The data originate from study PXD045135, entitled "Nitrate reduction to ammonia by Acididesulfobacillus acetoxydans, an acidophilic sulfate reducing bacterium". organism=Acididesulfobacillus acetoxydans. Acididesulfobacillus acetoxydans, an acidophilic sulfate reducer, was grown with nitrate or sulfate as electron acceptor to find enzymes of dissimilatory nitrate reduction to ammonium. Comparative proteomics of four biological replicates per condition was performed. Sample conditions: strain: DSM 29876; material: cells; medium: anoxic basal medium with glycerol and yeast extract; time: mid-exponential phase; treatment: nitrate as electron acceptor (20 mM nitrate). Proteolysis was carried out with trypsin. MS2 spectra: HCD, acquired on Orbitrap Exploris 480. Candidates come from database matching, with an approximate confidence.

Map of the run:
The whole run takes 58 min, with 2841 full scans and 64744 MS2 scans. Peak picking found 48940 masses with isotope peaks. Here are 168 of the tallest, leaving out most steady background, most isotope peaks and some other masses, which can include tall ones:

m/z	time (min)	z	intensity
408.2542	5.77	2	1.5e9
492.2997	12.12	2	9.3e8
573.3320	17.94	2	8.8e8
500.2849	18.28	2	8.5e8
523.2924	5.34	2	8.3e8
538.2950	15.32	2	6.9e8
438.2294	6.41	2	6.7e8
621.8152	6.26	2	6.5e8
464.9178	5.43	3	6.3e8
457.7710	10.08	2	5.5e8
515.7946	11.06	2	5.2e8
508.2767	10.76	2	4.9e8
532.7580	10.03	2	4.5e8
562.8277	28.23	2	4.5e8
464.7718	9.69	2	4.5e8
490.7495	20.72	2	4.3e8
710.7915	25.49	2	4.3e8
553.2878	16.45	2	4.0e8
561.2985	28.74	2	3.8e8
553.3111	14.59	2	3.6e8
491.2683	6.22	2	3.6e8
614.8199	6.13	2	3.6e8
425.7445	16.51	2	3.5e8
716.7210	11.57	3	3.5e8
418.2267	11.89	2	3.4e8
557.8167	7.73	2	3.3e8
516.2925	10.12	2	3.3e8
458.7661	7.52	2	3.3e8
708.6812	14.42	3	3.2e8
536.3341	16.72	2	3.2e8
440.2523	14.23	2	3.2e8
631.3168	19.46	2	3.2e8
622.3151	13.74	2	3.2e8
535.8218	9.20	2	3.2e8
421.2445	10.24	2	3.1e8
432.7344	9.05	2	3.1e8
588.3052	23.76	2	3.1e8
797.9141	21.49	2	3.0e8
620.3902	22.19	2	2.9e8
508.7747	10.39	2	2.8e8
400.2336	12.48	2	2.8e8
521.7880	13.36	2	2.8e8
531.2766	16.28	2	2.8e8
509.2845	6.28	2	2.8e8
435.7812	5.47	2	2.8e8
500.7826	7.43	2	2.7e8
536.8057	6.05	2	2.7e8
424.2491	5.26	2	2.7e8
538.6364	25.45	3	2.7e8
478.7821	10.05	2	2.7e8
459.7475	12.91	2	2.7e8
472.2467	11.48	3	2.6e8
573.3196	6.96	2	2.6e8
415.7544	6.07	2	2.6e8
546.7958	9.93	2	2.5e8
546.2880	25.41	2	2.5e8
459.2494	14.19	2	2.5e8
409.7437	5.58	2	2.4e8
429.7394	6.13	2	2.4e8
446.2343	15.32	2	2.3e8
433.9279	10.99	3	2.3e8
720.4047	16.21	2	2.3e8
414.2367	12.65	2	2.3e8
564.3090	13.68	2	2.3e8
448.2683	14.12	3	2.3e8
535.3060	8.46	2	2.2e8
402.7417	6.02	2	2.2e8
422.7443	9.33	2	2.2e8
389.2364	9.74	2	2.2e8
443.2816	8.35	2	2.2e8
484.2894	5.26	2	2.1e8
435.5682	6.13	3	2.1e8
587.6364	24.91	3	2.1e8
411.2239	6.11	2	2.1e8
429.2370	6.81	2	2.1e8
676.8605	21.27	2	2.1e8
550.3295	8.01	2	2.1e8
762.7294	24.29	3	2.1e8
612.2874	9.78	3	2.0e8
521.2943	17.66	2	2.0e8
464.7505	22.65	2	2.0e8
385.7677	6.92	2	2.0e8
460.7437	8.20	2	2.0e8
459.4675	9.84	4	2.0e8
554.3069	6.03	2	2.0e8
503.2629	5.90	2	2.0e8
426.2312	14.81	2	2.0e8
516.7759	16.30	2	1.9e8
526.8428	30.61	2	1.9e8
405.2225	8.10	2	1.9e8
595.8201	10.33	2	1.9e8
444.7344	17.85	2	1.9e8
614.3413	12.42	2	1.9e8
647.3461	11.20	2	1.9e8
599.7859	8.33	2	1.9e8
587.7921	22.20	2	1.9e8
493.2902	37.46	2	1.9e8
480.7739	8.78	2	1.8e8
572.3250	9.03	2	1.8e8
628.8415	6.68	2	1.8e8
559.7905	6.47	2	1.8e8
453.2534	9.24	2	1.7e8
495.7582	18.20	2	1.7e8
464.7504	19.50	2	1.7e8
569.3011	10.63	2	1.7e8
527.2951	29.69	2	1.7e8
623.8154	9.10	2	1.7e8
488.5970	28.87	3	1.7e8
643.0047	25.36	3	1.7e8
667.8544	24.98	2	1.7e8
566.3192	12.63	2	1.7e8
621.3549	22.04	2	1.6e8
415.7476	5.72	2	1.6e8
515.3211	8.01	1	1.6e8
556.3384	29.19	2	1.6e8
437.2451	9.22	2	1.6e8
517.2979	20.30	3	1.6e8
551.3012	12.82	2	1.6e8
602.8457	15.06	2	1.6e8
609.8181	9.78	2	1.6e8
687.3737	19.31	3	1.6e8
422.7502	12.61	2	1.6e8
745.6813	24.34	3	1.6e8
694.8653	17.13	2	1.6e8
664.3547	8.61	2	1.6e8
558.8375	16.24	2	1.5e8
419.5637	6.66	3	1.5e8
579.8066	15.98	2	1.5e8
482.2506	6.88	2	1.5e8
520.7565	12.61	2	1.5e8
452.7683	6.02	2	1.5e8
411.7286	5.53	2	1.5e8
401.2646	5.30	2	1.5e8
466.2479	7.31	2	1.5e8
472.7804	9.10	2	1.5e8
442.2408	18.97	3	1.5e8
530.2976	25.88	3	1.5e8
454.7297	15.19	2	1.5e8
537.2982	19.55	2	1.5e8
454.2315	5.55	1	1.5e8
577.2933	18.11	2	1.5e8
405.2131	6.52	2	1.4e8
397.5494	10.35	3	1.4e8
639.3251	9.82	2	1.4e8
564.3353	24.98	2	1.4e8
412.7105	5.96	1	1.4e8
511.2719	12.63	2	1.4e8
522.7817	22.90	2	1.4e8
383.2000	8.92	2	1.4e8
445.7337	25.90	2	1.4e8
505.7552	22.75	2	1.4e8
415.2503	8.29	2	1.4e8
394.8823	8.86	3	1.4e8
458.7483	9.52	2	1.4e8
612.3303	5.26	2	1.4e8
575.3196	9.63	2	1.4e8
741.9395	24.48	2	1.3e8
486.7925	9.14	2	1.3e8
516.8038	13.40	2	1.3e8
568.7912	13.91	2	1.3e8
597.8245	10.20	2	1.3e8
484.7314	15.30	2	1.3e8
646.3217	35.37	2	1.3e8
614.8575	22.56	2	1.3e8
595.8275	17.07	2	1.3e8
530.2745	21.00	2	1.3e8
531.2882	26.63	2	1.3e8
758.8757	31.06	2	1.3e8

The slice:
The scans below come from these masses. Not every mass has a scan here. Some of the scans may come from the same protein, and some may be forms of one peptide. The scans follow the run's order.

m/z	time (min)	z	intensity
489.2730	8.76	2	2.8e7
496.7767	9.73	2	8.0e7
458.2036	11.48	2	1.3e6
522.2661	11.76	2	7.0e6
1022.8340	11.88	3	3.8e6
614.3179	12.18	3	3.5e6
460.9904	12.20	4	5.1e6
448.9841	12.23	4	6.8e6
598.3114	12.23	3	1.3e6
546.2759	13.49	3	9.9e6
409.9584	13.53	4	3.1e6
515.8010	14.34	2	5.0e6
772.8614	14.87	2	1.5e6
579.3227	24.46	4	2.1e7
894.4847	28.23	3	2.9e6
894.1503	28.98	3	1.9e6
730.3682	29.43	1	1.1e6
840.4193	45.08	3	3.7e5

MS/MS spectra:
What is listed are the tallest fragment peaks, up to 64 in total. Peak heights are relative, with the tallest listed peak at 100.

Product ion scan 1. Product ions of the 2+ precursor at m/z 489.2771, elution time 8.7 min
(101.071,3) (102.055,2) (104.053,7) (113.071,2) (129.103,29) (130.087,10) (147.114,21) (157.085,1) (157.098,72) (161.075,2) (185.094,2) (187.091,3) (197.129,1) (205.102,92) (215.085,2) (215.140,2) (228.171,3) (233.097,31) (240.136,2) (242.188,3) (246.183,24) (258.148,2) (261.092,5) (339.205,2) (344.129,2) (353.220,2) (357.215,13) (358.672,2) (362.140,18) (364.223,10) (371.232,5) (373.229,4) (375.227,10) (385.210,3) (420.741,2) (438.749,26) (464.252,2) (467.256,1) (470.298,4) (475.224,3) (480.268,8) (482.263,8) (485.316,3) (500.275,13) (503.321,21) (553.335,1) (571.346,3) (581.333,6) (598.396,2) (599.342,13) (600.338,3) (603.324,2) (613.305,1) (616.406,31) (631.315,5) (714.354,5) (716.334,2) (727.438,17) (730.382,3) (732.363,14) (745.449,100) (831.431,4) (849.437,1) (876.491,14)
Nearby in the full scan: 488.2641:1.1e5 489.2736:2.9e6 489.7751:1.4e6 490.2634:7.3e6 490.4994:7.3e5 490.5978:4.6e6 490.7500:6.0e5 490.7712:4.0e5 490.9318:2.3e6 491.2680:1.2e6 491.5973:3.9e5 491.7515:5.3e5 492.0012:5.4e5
Peak assignments: y(1) +K at 147.114 | y(2) +V at 246.183 | y(3) +E at 375.227 | y(4) +K at 503.321 | y(5) +I at 616.406 | y(6) +E at 745.449 | y(6)(2+) at 373.229 | y(7) +M at 876.491 | y(7)(2+) at 438.749 | b(2) +TM at 233.097 | b(3) +E at 362.140 | b(4) +I at 475.224 | b(5) +K at 603.324 | b(6) +E at 732.363 | b(7) +V at 831.431 | y(1)-18 at 129.103 | y(1)-17 at 130.087 | y(2)-18 at 228.171 | y(3)-18 at 357.215 | y(4)-18 at 485.316 | y(5)-18 at 598.396 | y(6)-18 at 727.438 | y(6)-18(2+) at 364.223 | b(2)-18 at 215.085 | b(3)-18 at 344.129 | b(6)-18 at 714.354 | a(2) at 205.102 | prec-18(2+) at 480.268 | KE-18 internal at 240.136 | IK internal at 242.188 | KE internal at 258.148 | ME internal at 261.092 | EIK-18 internal at 353.220 | EIK internal at 371.232 | IKEV internal at 470.298 | EIKE internal at 500.275 | Imm-E at 102.055 | Imm-M at 104.053
Rank 1: TMEIKEVK 0.90
From: Translation initiation factor IF-3 (infC, A0A8S0XAJ7)

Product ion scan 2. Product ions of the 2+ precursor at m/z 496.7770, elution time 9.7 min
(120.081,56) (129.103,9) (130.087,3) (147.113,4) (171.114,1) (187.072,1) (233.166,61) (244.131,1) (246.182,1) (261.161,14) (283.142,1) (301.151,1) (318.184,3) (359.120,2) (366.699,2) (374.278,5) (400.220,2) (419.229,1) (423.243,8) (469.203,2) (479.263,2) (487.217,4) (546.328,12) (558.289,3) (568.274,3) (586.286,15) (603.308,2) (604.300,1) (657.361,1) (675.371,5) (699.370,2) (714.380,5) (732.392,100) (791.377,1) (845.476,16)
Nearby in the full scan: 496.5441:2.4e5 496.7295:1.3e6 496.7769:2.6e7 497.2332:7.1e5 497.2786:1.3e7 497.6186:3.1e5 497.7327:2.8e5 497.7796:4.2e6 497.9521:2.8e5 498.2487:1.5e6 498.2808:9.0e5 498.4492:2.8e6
Peak assignments: y(1) +K at 147.113 | y(2) +V at 246.182 | y(3) +K at 374.278 | y(5) +GD at 546.328 | y(6) +E at 675.371 | y(7) +G at 732.392 | y(7)(2+) at 366.699 | y(8) +L at 845.476 | y(8)(2+) at 423.243 | b(2) +FL at 261.161 | b(3) +G at 318.184 | y(1)-18 at 129.103 | y(1)-17 at 130.087 | y(6)-18 at 657.361 | y(7)-18 at 714.380 | a(2) at 233.166 | LG internal at 171.114 | GE internal at 187.072 | DK internal at 244.131 | GDK internal at 301.151 | GEGD internal at 359.120 | GDKV internal at 400.220 | Imm-F at 120.081
Rank 1: FLGEGDKVK 0.99
From: Translation initiation factor IF-3 (infC, A0A8S0XAJ7)

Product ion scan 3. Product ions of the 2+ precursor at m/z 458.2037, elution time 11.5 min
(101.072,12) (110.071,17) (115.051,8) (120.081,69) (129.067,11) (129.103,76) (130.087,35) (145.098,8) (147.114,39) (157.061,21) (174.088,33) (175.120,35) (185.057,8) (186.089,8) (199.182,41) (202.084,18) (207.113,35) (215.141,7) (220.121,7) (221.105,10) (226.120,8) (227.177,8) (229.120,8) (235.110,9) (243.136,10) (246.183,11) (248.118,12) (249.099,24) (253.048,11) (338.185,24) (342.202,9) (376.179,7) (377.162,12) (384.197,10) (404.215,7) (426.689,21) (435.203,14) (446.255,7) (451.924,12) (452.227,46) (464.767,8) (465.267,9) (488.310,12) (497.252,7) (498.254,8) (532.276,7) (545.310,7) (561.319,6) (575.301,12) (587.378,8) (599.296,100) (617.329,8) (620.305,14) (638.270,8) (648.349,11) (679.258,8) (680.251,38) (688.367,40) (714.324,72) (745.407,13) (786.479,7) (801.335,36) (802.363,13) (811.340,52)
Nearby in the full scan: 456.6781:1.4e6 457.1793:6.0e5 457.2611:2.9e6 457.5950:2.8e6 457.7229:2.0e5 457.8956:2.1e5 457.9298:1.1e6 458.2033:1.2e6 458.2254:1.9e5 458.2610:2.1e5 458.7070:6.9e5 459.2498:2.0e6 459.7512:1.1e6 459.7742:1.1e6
Peak assignments: y(1) +R at 175.120 | y(2) +Y at 338.185 | y(3) +N at 452.227 | y(4) +F at 599.296 | y(5) +D at 714.324 | b(2) +NS at 202.084 | y(3)-17 at 435.203 | b(2)-17 at 185.057 | a(2) at 174.088 | Imm-F at 120.081
Rank 1: NSDFNYR 0.99
From: AP endonuclease 2 (DEACI_1748, A0A8S0XZU9)

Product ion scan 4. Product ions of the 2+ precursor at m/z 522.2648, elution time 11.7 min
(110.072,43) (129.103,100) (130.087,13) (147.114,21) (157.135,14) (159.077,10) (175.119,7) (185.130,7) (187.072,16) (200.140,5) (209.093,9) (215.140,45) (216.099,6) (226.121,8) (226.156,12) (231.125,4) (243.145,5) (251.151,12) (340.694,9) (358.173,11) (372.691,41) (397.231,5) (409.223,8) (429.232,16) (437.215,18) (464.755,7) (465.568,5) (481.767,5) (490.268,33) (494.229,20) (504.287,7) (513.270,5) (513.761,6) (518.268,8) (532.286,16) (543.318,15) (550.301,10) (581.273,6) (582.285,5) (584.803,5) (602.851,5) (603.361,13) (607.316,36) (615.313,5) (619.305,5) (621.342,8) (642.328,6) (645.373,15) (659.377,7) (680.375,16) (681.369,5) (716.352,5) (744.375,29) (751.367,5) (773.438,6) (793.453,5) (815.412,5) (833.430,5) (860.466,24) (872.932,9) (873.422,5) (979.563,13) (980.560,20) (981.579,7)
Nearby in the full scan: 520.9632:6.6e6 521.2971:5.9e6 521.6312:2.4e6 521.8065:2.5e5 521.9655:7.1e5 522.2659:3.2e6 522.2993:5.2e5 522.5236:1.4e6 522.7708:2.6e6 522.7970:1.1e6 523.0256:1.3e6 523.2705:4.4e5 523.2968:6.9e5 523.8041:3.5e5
Peak assignments: y(1) +K at 147.114 | y(4) +AM[Oxidation]E at 494.229 | y(5) +L at 607.316 | y(6) +H at 744.375 | y(6)(2+) at 372.691 | y(7)(2+) +L at 429.232 | y(8)(2+) +A at 464.755 | b(2) +DA at 187.072 | b(4) +LH at 437.215 | b(5) +L at 550.301 | b(6) +A at 621.342 | y(1)-18 at 129.103 | y(1)-17 at 130.087 | y(5)-64 at 543.318 | y(6)-64 at 680.375 | y(6)-64(2+) at 340.694 | y(7)-64(2+) at 397.231 | b(5)-18 at 532.286 | a(2) at 159.077 | a(4) at 409.223 | prec-64(2+) at 490.268 | Imm-H at 110.072
Rank 1: DALHLAM[Oxidation]EK 0.99
From: Translation initiation factor IF-3 (infC, A0A8S0XAJ7)

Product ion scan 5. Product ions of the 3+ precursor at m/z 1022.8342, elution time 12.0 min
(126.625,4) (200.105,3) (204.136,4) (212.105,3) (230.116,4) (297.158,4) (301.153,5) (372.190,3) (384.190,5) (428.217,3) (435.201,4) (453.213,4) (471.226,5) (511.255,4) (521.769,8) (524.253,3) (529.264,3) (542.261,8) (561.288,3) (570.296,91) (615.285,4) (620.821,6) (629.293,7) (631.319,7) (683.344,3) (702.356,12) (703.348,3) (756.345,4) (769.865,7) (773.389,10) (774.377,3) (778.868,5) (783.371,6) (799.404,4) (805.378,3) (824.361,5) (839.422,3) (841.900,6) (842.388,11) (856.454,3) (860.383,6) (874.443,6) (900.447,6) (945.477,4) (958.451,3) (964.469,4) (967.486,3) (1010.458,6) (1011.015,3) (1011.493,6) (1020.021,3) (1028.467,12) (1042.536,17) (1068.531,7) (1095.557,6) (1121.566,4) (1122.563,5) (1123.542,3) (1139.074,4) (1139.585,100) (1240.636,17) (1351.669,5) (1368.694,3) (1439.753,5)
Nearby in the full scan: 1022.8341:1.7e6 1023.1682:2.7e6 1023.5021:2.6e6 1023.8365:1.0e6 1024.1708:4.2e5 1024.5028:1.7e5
Peak assignments: y(2) +GK at 204.136 | y(7) at 631.319 | y(8) +A at 702.356 | y(9) +A at 773.389 | y(10) +T at 874.443 | y(11) +A at 945.477 | y(12) +P at 1042.536 | y(12)(2+) at 521.769 | y(13) +P at 1139.585 | y(13)(2+) at 570.296 | y(14) +T at 1240.636 | y(14)(2+) at 620.821 | y(15) +Q at 1368.694 | y(22)(2+) at 1020.021 | b(6) at 471.226 | b(7) +A at 542.261 | b(8) +S at 629.293 | b(11) +GSS at 860.383 | b(13) +PA at 1028.467 | y(4)-17 at 372.190 | y(13)-18 at 1121.566 | y(13)-17 at 1122.563 | y(13)-18(2+) at 561.288 | y(15)-17 at 1351.669 | y(22)-18(2+) at 1011.015 | y(22)-17(2+) at 1011.493 | y(24)-17(2+) at 1095.557 | y(25)-17(2+) at 1139.074 | b(6)-18 at 453.213 | b(7)-18 at 524.253 | b(13)-18 at 1010.458 | AQ internal at 200.105 | TQ-18 internal at 212.105 | TQ internal at 230.116 | PGAA internal at 297.158 | QTA internal at 301.153 | PGAAS internal at 384.190 | PTTQ internal at 428.217 | PTTQT internal at 529.264
Rank 1: ASSPGAASGSSPAPTTQTAAQTPPATAAGNAGQGK 0.90
From: Cytochrome C oxidase, cbb3-type, subunit III (DEACI_0717, A0A8S0W1X0)

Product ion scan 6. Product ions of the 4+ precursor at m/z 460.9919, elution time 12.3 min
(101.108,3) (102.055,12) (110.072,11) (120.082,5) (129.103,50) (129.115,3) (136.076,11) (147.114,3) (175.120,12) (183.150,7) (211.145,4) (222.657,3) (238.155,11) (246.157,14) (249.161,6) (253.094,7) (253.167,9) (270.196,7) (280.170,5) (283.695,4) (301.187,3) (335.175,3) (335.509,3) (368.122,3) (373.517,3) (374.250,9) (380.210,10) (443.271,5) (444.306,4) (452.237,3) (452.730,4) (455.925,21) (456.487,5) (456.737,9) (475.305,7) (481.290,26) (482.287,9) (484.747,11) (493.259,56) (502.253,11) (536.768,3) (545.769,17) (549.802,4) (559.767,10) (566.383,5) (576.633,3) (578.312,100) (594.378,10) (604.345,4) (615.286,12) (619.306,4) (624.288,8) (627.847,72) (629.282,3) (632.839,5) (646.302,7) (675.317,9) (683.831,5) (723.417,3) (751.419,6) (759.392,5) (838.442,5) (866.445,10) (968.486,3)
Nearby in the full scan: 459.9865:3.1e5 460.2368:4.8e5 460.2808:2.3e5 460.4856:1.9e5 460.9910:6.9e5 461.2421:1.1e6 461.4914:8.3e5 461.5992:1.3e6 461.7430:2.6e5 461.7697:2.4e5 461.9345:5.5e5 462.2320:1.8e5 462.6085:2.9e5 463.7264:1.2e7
Peak assignments: y(1) +R at 175.120 | y(2) +A at 246.157 | y(3) +K at 374.250 | y(4) +T at 475.305 | y(4)(2+) at 238.155 | y(5) +E at 604.345 | y(6) +F at 751.419 | y(7) +D at 866.445 | y(8)(2+) +H at 502.253 | y(8)(3+) at 335.175 | y(9)(2+) +D at 559.767 | y(9)(3+) at 373.517 | y(10)(2+) +E at 624.288 | y(14)(3+) at 576.633 | b(2) +LR at 270.196 | b(4) +PN at 481.290 | b(5) +I at 594.378 | b(6) +E at 723.417 | b(7) +D at 838.442 | b(9)(2+) +HD at 545.769 | b(10)(2+) +F at 619.306 | b(11)(2+) +E at 683.831 | y(8)-18(2+) at 493.259 | y(10)-18(2+) at 615.286 | b(2)-17 at 253.167 | b(9)-18(2+) at 536.768 | b(11)-17(2+) at 675.317 | a(5) at 566.383 | prec-18(4+) at 456.487 | prec-17(4+) at 456.737 | TKA internal at 301.187 | DHD internal at 368.122 | Imm-K at 101.108 | Imm-E at 102.055 | Imm-H at 110.072 | Imm-F at 120.082 | Imm-R at 129.115 | y(8)(3+) isotope at 335.509
Rank 1: LRPNIEDHDFETKAR 0.99
From: Translation initiation factor IF-3 (infC, A0A8S0XAJ7)

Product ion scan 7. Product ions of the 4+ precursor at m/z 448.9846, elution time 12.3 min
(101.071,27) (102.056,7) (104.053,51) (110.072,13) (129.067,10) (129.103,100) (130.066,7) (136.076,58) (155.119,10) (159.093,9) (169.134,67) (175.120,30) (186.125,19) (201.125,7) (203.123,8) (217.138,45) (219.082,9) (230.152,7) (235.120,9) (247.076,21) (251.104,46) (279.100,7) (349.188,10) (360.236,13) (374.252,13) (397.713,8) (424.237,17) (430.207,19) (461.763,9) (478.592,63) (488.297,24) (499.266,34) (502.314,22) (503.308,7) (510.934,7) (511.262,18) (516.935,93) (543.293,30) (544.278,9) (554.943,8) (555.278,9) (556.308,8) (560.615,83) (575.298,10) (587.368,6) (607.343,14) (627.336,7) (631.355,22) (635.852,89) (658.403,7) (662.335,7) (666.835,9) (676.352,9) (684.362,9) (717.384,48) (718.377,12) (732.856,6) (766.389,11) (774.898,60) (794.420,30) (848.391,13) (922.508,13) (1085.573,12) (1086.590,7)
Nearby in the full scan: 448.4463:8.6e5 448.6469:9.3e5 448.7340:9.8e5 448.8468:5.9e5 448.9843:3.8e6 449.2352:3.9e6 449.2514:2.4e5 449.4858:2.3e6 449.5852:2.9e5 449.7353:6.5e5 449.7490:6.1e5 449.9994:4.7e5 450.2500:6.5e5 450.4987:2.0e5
Peak assignments: y(1) +R at 175.120 | y(3) +AK at 374.252 | y(4) +Q at 502.314 | y(5) +E at 631.355 | y(6) +Y at 794.420 | y(6)(2+) at 397.713 | y(7) +K at 922.508 | y(7)(2+) at 461.763 | y(8) +Y at 1085.573 | y(8)(2+) at 543.293 | y(9)(2+) +K at 607.343 | y(10)(2+) +G at 635.852 | y(10)(3+) at 424.237 | y(11)(2+) +Y at 717.384 | y(11)(3+) at 478.592 | y(12)(2+) +D at 774.898 | y(12)(3+) at 516.935 | y(13)(3+) +M at 560.615 | y(10)-17(2+) at 627.336 | y(12)-17(2+) at 766.389 | a(2) at 217.138 | GK internal at 186.125 | MD-28 internal at 219.082 | MD internal at 247.076 | DY-28 internal at 251.104 | DY internal at 279.100 | YGK internal at 349.188 | Imm-Q at 101.071 | Imm-E at 102.056 | Imm-M at 104.053 | Imm-Y at 136.076
Rank 1: LMDYGKYKYEQAKR 0.99
From: Translation initiation factor IF-3 (infC, A0A8S0XAJ7)
Probably co-isolated: GAEHPHLAQKPEVWAVQGKR/5 at m/z 448.45, with b(2) at 129.067 | y(3) at 360.236 | y(4) at 488.297 | y(5) at 587.368 | y(6) at 658.403

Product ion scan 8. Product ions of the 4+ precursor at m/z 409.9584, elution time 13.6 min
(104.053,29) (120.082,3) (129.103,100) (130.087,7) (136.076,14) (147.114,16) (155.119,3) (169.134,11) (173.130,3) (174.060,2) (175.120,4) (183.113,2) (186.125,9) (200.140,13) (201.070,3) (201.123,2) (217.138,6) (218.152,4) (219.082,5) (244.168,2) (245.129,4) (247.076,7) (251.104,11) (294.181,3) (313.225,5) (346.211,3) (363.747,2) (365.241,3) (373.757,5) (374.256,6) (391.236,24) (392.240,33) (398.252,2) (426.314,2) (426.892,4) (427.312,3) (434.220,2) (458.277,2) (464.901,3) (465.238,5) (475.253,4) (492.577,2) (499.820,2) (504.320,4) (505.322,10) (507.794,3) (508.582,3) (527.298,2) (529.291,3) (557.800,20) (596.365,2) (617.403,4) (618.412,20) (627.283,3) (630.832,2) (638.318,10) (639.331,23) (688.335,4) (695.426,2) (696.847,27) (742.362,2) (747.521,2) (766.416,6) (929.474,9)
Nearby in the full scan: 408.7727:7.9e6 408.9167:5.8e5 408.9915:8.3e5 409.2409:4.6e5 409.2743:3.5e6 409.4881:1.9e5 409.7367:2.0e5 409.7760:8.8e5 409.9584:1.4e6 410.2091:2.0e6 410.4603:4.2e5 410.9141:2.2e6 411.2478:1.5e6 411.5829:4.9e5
Relative to scan 7, this peptide measures about 156.10 Da lighter. Shifted by that mass: scan 7's y(3) to 218.152 (y(2) here), y(4) to 346.211 (y(3) here), y(5) to 475.253 (y(4) here), y(6) to 638.318 (y(5) here), y(7) to 766.416 (y(6) here).
Peak assignments: y(1) +K at 147.114 | y(2) +A at 218.152 | y(3) +Q at 346.211 | y(4) +E at 475.253 | y(5) +Y at 638.318 | y(6) +K at 766.416 | y(7) +Y at 929.474 | y(7)(2+) at 465.238 | y(8)(2+) +K at 529.291 | y(9)(2+) +G at 557.800 | y(10)(2+) +Y at 639.331 | y(11)(2+) +D at 696.847 | y(11)(3+) at 464.901 | y(12)(3+) +M at 508.582 | b(2) +LM at 245.129 | y(1)-18 at 129.103 | y(1)-17 at 130.087 | y(2)-17 at 201.123 | y(11)-17(2+) at 688.335 | a(2) at 217.138 | Imm-M at 104.053 | Imm-Y at 136.076
Rank 1: LMDYGKYKYEQAK 0.99
From: Translation initiation factor IF-3 (infC, A0A8S0XAJ7)
Probably co-isolated: AKIIPFK/2 at m/z 408.77, with b(2) at 200.140 | y(2) at 294.181 | b(3) at 313.225 | y(3) at 391.236 | y(4) at 504.320 | y(5) at 617.403

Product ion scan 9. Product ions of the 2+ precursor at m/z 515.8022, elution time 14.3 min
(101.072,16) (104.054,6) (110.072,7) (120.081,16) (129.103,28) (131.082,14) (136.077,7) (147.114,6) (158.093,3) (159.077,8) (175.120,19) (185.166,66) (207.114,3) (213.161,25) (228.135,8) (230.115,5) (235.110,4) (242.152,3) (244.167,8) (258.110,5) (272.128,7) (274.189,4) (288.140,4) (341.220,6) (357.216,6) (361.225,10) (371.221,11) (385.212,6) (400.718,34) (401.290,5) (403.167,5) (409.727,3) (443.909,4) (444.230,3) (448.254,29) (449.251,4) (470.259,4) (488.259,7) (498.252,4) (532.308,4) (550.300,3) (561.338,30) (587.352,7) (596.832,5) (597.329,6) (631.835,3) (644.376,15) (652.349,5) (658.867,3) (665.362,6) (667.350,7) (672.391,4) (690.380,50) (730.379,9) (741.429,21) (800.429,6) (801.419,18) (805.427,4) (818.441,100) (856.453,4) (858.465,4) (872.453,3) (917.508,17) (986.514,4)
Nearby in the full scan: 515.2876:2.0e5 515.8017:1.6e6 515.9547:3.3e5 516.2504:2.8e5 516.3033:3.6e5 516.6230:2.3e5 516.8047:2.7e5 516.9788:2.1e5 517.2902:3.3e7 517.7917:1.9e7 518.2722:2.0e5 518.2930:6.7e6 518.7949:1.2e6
Peak assignments: y(1) +R at 175.120 | y(2) +V at 274.189 | y(3) +S at 361.225 | y(4) +S at 448.254 | y(5) +L at 561.338 | y(6) +E at 690.380 | y(7) +Q at 818.441 | y(7)(2+) at 409.727 | y(8) +V at 917.508 | b(2) +IV at 213.161 | b(3) +Q at 341.220 | b(4) +E at 470.259 | y(1)-17 at 158.093 | y(7)-18 at 800.429 | y(7)-17 at 801.419 | y(7)-18(2+) at 400.718 | a(2) at 185.166 | VQ internal at 228.135 | QE-28 internal at 230.115 | QE internal at 258.110 | Imm-Q at 101.072
Rank 1: IVQELSSVR 0.99
From: AP endonuclease 2 (DEACI_1748, A0A8S0XZU9)

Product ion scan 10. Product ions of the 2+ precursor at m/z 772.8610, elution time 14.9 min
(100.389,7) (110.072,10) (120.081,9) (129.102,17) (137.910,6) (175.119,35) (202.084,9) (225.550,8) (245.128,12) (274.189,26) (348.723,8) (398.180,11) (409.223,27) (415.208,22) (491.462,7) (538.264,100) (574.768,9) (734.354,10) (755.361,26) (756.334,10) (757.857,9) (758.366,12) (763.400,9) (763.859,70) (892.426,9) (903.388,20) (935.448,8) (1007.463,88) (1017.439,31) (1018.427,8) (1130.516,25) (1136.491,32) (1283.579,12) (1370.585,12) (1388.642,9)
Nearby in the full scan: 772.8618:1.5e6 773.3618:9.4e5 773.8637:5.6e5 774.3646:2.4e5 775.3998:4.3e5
Peak assignments: y(1) +R at 175.119 | y(3) +FS at 409.223 | y(4) +E at 538.264 | y(7) +SYD at 903.388 | y(8) +N at 1017.439 | y(9) +L at 1130.516 | b(2) +SN at 202.084 | b(4) +GR at 415.208 | b(8) at 892.426 | b(9) +D at 1007.463 | b(10) +E at 1136.491 | b(11) +F at 1283.579 | b(12) +S at 1370.585 | y(2)-17 at 245.128 | b(4)-17 at 398.180 | prec-18(2+) at 763.859 | Imm-F at 120.081
Rank 1: SNGRLNSYDEFSR 0.99
From: AP endonuclease 2 (DEACI_1748, A0A8S0XZU9)

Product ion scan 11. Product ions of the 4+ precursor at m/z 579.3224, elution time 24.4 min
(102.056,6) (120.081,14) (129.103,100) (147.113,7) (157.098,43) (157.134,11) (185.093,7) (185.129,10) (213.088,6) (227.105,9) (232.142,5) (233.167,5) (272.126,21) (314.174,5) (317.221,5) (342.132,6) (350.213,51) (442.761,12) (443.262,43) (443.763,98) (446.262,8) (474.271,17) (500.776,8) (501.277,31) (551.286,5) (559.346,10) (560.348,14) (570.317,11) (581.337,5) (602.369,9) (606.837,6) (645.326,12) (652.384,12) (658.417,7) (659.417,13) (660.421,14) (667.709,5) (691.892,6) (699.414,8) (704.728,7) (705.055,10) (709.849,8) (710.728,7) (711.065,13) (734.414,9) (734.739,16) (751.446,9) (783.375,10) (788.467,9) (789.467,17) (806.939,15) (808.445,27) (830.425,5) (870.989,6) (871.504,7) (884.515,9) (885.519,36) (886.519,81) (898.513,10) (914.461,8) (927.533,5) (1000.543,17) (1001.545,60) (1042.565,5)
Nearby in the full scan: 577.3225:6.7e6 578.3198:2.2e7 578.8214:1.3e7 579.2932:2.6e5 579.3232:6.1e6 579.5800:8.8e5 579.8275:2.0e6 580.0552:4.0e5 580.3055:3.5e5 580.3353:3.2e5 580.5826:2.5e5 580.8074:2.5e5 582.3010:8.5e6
Peak assignments: y(2) +GR at 232.142 | y(4) +LE at 474.271 | y(5) +K at 602.369 | y(6) +P at 699.414 | y(6)(2+) at 350.213 | y(10)(2+) at 606.837 | y(12)(2+) +AV at 691.892 | y(14)(2+) +TE at 806.939 | y(15)(2+) +K at 870.989 | y(16)(2+) +L at 927.533 | y(17)(3+) +F at 667.709 | y(18)(3+) +E at 710.728 | y(19)(3+) +A at 734.414 | b(2) +LA at 185.129 | b(3) +E at 314.174 | b(14)(2+) at 808.445 | a(2) at 157.134 | Imm-E at 102.056 | Imm-F at 120.081 | y(18)(3+) isotope at 711.065
Rank 1: LAEFLKTEAVIERDPKLEGR 0.90
From: Translation initiation factor IF-3 (infC, A0A8S0XAJ7)
Probably co-isolated: GVDPEVIEGLK/2 at m/z 578.32, with y(1) at 147.113 | b(2) at 157.098 | b(3) at 272.126 | y(3) at 317.221 | y(4) at 446.262 | y(5) at 559.346 | y(6) at 658.417 | y(8) at 884.515

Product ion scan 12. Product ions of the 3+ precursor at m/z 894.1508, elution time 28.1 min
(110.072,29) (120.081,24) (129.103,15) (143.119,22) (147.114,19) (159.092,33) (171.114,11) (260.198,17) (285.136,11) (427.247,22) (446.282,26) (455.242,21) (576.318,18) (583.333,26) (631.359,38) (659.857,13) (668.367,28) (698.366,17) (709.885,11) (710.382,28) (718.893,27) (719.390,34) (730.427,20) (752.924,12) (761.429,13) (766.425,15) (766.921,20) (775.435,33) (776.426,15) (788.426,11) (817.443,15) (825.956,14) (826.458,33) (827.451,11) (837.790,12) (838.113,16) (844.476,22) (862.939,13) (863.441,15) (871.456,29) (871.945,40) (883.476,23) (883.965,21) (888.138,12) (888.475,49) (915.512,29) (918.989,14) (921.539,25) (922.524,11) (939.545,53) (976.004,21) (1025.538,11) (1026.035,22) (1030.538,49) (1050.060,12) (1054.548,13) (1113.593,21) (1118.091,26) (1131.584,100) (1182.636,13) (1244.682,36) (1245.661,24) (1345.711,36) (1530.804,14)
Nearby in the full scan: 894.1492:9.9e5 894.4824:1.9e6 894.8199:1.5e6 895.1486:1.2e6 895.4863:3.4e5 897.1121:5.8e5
Peak assignments: y(1) +K at 147.114 | y(2) +I at 260.198 | y(3) +W at 446.282 | y(5) +GQ at 631.359 | y(6) +V at 730.427 | y(7) +N at 844.476 | y(8) +A at 915.512 | y(9) +D at 1030.538 | y(10) +T at 1131.584 | y(11) +L at 1244.682 | y(12) +T at 1345.711 | y(14) +GQ at 1530.804 | y(16)(2+) +PN at 871.456 | y(20)(2+) at 1113.593 | y(21)(3+) +H at 788.426 | b(2) +GI at 171.114 | b(4) +FH at 455.242 | b(5) +K at 583.333 | b(6) +D at 698.366 | b(7) +K at 826.458 | b(8) +L at 939.545 | b(12)(2+) at 668.367 | b(13)(2+) +T at 718.893 | b(14)(2+) +L at 775.435 | b(15)(2+) +T at 825.956 | b(16)(2+) +D at 883.476 | b(17)(2+) +A at 918.989 | b(18)(2+) +N at 976.004 | b(19)(2+) +V at 1025.538 | b(21)(2+) +GQ at 1118.091 | y(1)-18 at 129.103 | y(7)-17 at 827.451 | y(16)-17(2+) at 862.939 | b(8)-18 at 921.539 | b(8)-17 at 922.524 | b(12)-17(2+) at 659.857 | b(13)-18(2+) at 709.885 | b(13)-17(2+) at 710.382 | b(14)-18(2+) at 766.425 | b(14)-17(2+) at 766.921 | b(15)-17(2+) at 817.443 | a(2) at 143.119 | a(4) at 427.247 | prec-18(3+) at 888.138 | prec-17(3+) at 888.475 | FH internal at 285.136 | Imm-H at 110.072 | Imm-F at 120.081 | Imm-W at 159.092 | b(13)(2+) isotope at 719.390 | y(16)-17(2+) isotope at 863.441 | b(19)(2+) isotope at 1026.035
Rank 1: GIFHKDKLPNGQTLTDANVGQWIK 0.99
From: Cytochrome C oxidase, cbb3-type, subunit III (DEACI_0717, A0A8S0W1X0)

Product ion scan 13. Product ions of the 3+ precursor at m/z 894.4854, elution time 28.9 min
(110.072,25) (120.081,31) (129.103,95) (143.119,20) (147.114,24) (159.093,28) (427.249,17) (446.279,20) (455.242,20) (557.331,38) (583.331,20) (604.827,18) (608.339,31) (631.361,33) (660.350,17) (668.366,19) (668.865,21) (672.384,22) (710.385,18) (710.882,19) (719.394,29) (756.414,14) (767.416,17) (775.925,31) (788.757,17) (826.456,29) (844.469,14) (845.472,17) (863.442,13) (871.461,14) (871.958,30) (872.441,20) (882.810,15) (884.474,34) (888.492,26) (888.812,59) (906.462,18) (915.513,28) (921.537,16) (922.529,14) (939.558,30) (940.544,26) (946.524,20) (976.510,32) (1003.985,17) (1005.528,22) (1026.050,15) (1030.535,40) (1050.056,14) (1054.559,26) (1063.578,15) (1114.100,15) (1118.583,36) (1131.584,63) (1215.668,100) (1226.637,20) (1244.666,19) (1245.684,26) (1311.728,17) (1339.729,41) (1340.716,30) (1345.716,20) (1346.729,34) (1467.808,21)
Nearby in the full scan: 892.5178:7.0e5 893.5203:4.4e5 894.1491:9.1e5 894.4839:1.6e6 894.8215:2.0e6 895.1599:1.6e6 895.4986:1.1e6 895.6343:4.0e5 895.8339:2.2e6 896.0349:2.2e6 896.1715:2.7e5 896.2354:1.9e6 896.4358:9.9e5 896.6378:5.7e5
Relative to scan 12, the neutral mass is about 1.00 Da heavier. The peaks in common include scan 12's y(3), y(5), y(7), y(8), y(9), y(10), y(11) and y(12). Shifted by that mass, divided by the ion's charge: scan 12's b(12)(2+) to 668.865, b(13)(2+) to 719.394, b(14)(2+) to 775.925, b(18)(2+) to 976.510, b(19)(2+) to 1026.050.
Peak assignments: y(1) +K at 147.114 | y(3) +WI at 446.279 | y(5) +GQ at 631.361 | y(7) +NV at 844.469 | y(8) +A at 915.513 | y(9) +D at 1030.535 | y(10) +T at 1131.584 | y(11) +L at 1244.666 | y(12) +T at 1345.716 | y(16)(2+) at 871.958 | y(19)(2+) +DKL at 1050.056 | y(20)(2+) +K at 1114.100 | y(21)(3+) +H at 788.757 | b(4) at 455.242 | b(5) +K at 583.331 | b(7) +DK at 826.456 | b(8) +L at 939.558 | b(11)(2+) +PN[Deamidated]G at 604.827 | b(12)(2+) +Q at 668.865 | b(13)(2+) +T at 719.394 | b(14)(2+) +L at 775.925 | b(18)(2+) at 976.510 | b(19)(2+) +V at 1026.050 | b(20)(2+) +G at 1054.559 | b(21)(2+) +Q at 1118.583 | y(1)-18 at 129.103 | y(11)-18 at 1226.637 | y(16)-17(2+) at 863.442 | b(8)-18 at 921.537 | b(8)-17 at 922.529 | b(12)-17(2+) at 660.350 | b(13)-18(2+) at 710.385 | b(13)-17(2+) at 710.882 | b(14)-17(2+) at 767.416 | a(2) at 143.119 | a(4) at 427.249 | prec-18(3+) at 888.492 | prec-17(3+) at 888.812 | Imm-H at 110.072 | Imm-F at 120.081 | Imm-W at 159.093
Rank 1: GIFHKDKLPN[Deamidated]GQTLTDANVGQWIK 0.90
From: Cytochrome C oxidase, cbb3-type, subunit III (DEACI_0717, A0A8S0W1X0)

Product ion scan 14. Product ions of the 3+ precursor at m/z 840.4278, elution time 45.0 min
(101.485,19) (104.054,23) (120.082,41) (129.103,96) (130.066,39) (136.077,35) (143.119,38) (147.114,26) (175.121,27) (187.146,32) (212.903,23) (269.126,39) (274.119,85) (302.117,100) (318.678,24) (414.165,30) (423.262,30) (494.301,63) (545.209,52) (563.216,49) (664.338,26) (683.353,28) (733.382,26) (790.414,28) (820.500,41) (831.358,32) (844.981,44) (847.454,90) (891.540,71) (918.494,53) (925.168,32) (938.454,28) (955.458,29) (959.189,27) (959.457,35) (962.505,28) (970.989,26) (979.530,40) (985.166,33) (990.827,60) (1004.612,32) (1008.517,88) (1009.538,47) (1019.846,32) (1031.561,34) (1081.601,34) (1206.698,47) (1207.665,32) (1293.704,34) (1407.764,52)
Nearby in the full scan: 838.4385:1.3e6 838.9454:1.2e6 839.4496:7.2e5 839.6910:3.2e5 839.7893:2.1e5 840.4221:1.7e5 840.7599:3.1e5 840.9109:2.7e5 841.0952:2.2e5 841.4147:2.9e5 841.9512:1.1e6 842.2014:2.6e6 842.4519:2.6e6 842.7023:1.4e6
Peak assignments: y(1) +K at 147.114 | y(3) +YL at 423.262 | y(4) +A at 494.301 | y(7) +NLV at 820.500 | y(8) +A at 891.540 | y(9) +L at 1004.612 | y(11) +SD at 1206.698 | y(12) +S at 1293.704 | y(13) +N at 1407.764 | y(16)(2+) +PAL at 844.981 | b(6) at 563.216 | y(1)-18 at 129.103 | b(5)-18 at 414.165 | b(6)-18 at 545.209 | PGN internal at 269.126 | Imm-M at 104.054 | Imm-Y at 136.077
Rank 1: TGDASMPGNPALNSSDLANLVAYLK 0.90
From: Cytochrome C oxidase, cbb3-type, subunit III (DEACI_0717, A0A8S0W1X0)

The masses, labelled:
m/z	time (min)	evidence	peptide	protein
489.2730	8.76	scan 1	TMEIKEVK	infC
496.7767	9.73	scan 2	FLGEGDKVK	infC
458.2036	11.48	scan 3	NSDFNYR	AP endonuclease 2 (A0A8S0XZU9)
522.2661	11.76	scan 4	DALHLAM[Oxidation]EK	infC
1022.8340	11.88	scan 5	ASSPGAASGSSPAPTTQTAAQTPPATAAGNAGQGK	Cytochrome C oxidase, cbb3-type, subunit III (A0A8S0W1X0)
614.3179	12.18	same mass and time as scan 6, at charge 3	LRPNIEDHDFETKAR	infC
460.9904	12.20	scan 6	LRPNIEDHDFETKAR	infC
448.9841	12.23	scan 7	LMDYGKYKYEQAKR	infC
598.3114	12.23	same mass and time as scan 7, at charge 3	LMDYGKYKYEQAKR	infC
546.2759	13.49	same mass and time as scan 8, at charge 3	LMDYGKYKYEQAK	infC
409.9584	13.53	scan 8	LMDYGKYKYEQAK	infC
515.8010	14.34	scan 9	IVQELSSVR	AP endonuclease 2 (A0A8S0XZU9)
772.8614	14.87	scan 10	SNGRLNSYDEFSR	AP endonuclease 2 (A0A8S0XZU9)
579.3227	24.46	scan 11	LAEFLKTEAVIERDPKLEGR	infC
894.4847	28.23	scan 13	GIFHKDKLPN[Deamidated]GQTLTDANVGQWIK	Cytochrome C oxidase, cbb3-type, subunit III (A0A8S0W1X0)
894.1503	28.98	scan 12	GIFHKDKLPNGQTLTDANVGQWIK	Cytochrome C oxidase, cbb3-type, subunit III (A0A8S0W1X0)
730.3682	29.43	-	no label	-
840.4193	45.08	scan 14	TGDASMPGNPALNSSDLANLVAYLK	Cytochrome C oxidase, cbb3-type, subunit III (A0A8S0W1X0)

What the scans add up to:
- Scans 1, 2, 4, 6, 7, 8 and 11: 7 peptides of Translation initiation factor IF-3 (infC, A0A8S0XAJ7). These scans cover residues 18-26, 44-57, 67-89, 94-102 and 125-144 of its 188 residues.
- Scans 3, 9 and 10: 3 peptides of AP endonuclease 2 (DEACI_1748, A0A8S0XZU9). These scans cover residues 163-171, 223-235 and 274-280 of its 324 residues.
- Scans 5, 12, 13 and 14: 3 peptides of Cytochrome C oxidase, cbb3-type, subunit III (DEACI_0717, A0A8S0W1X0). These scans cover residues 32-66 and 91-139 of its 141 residues.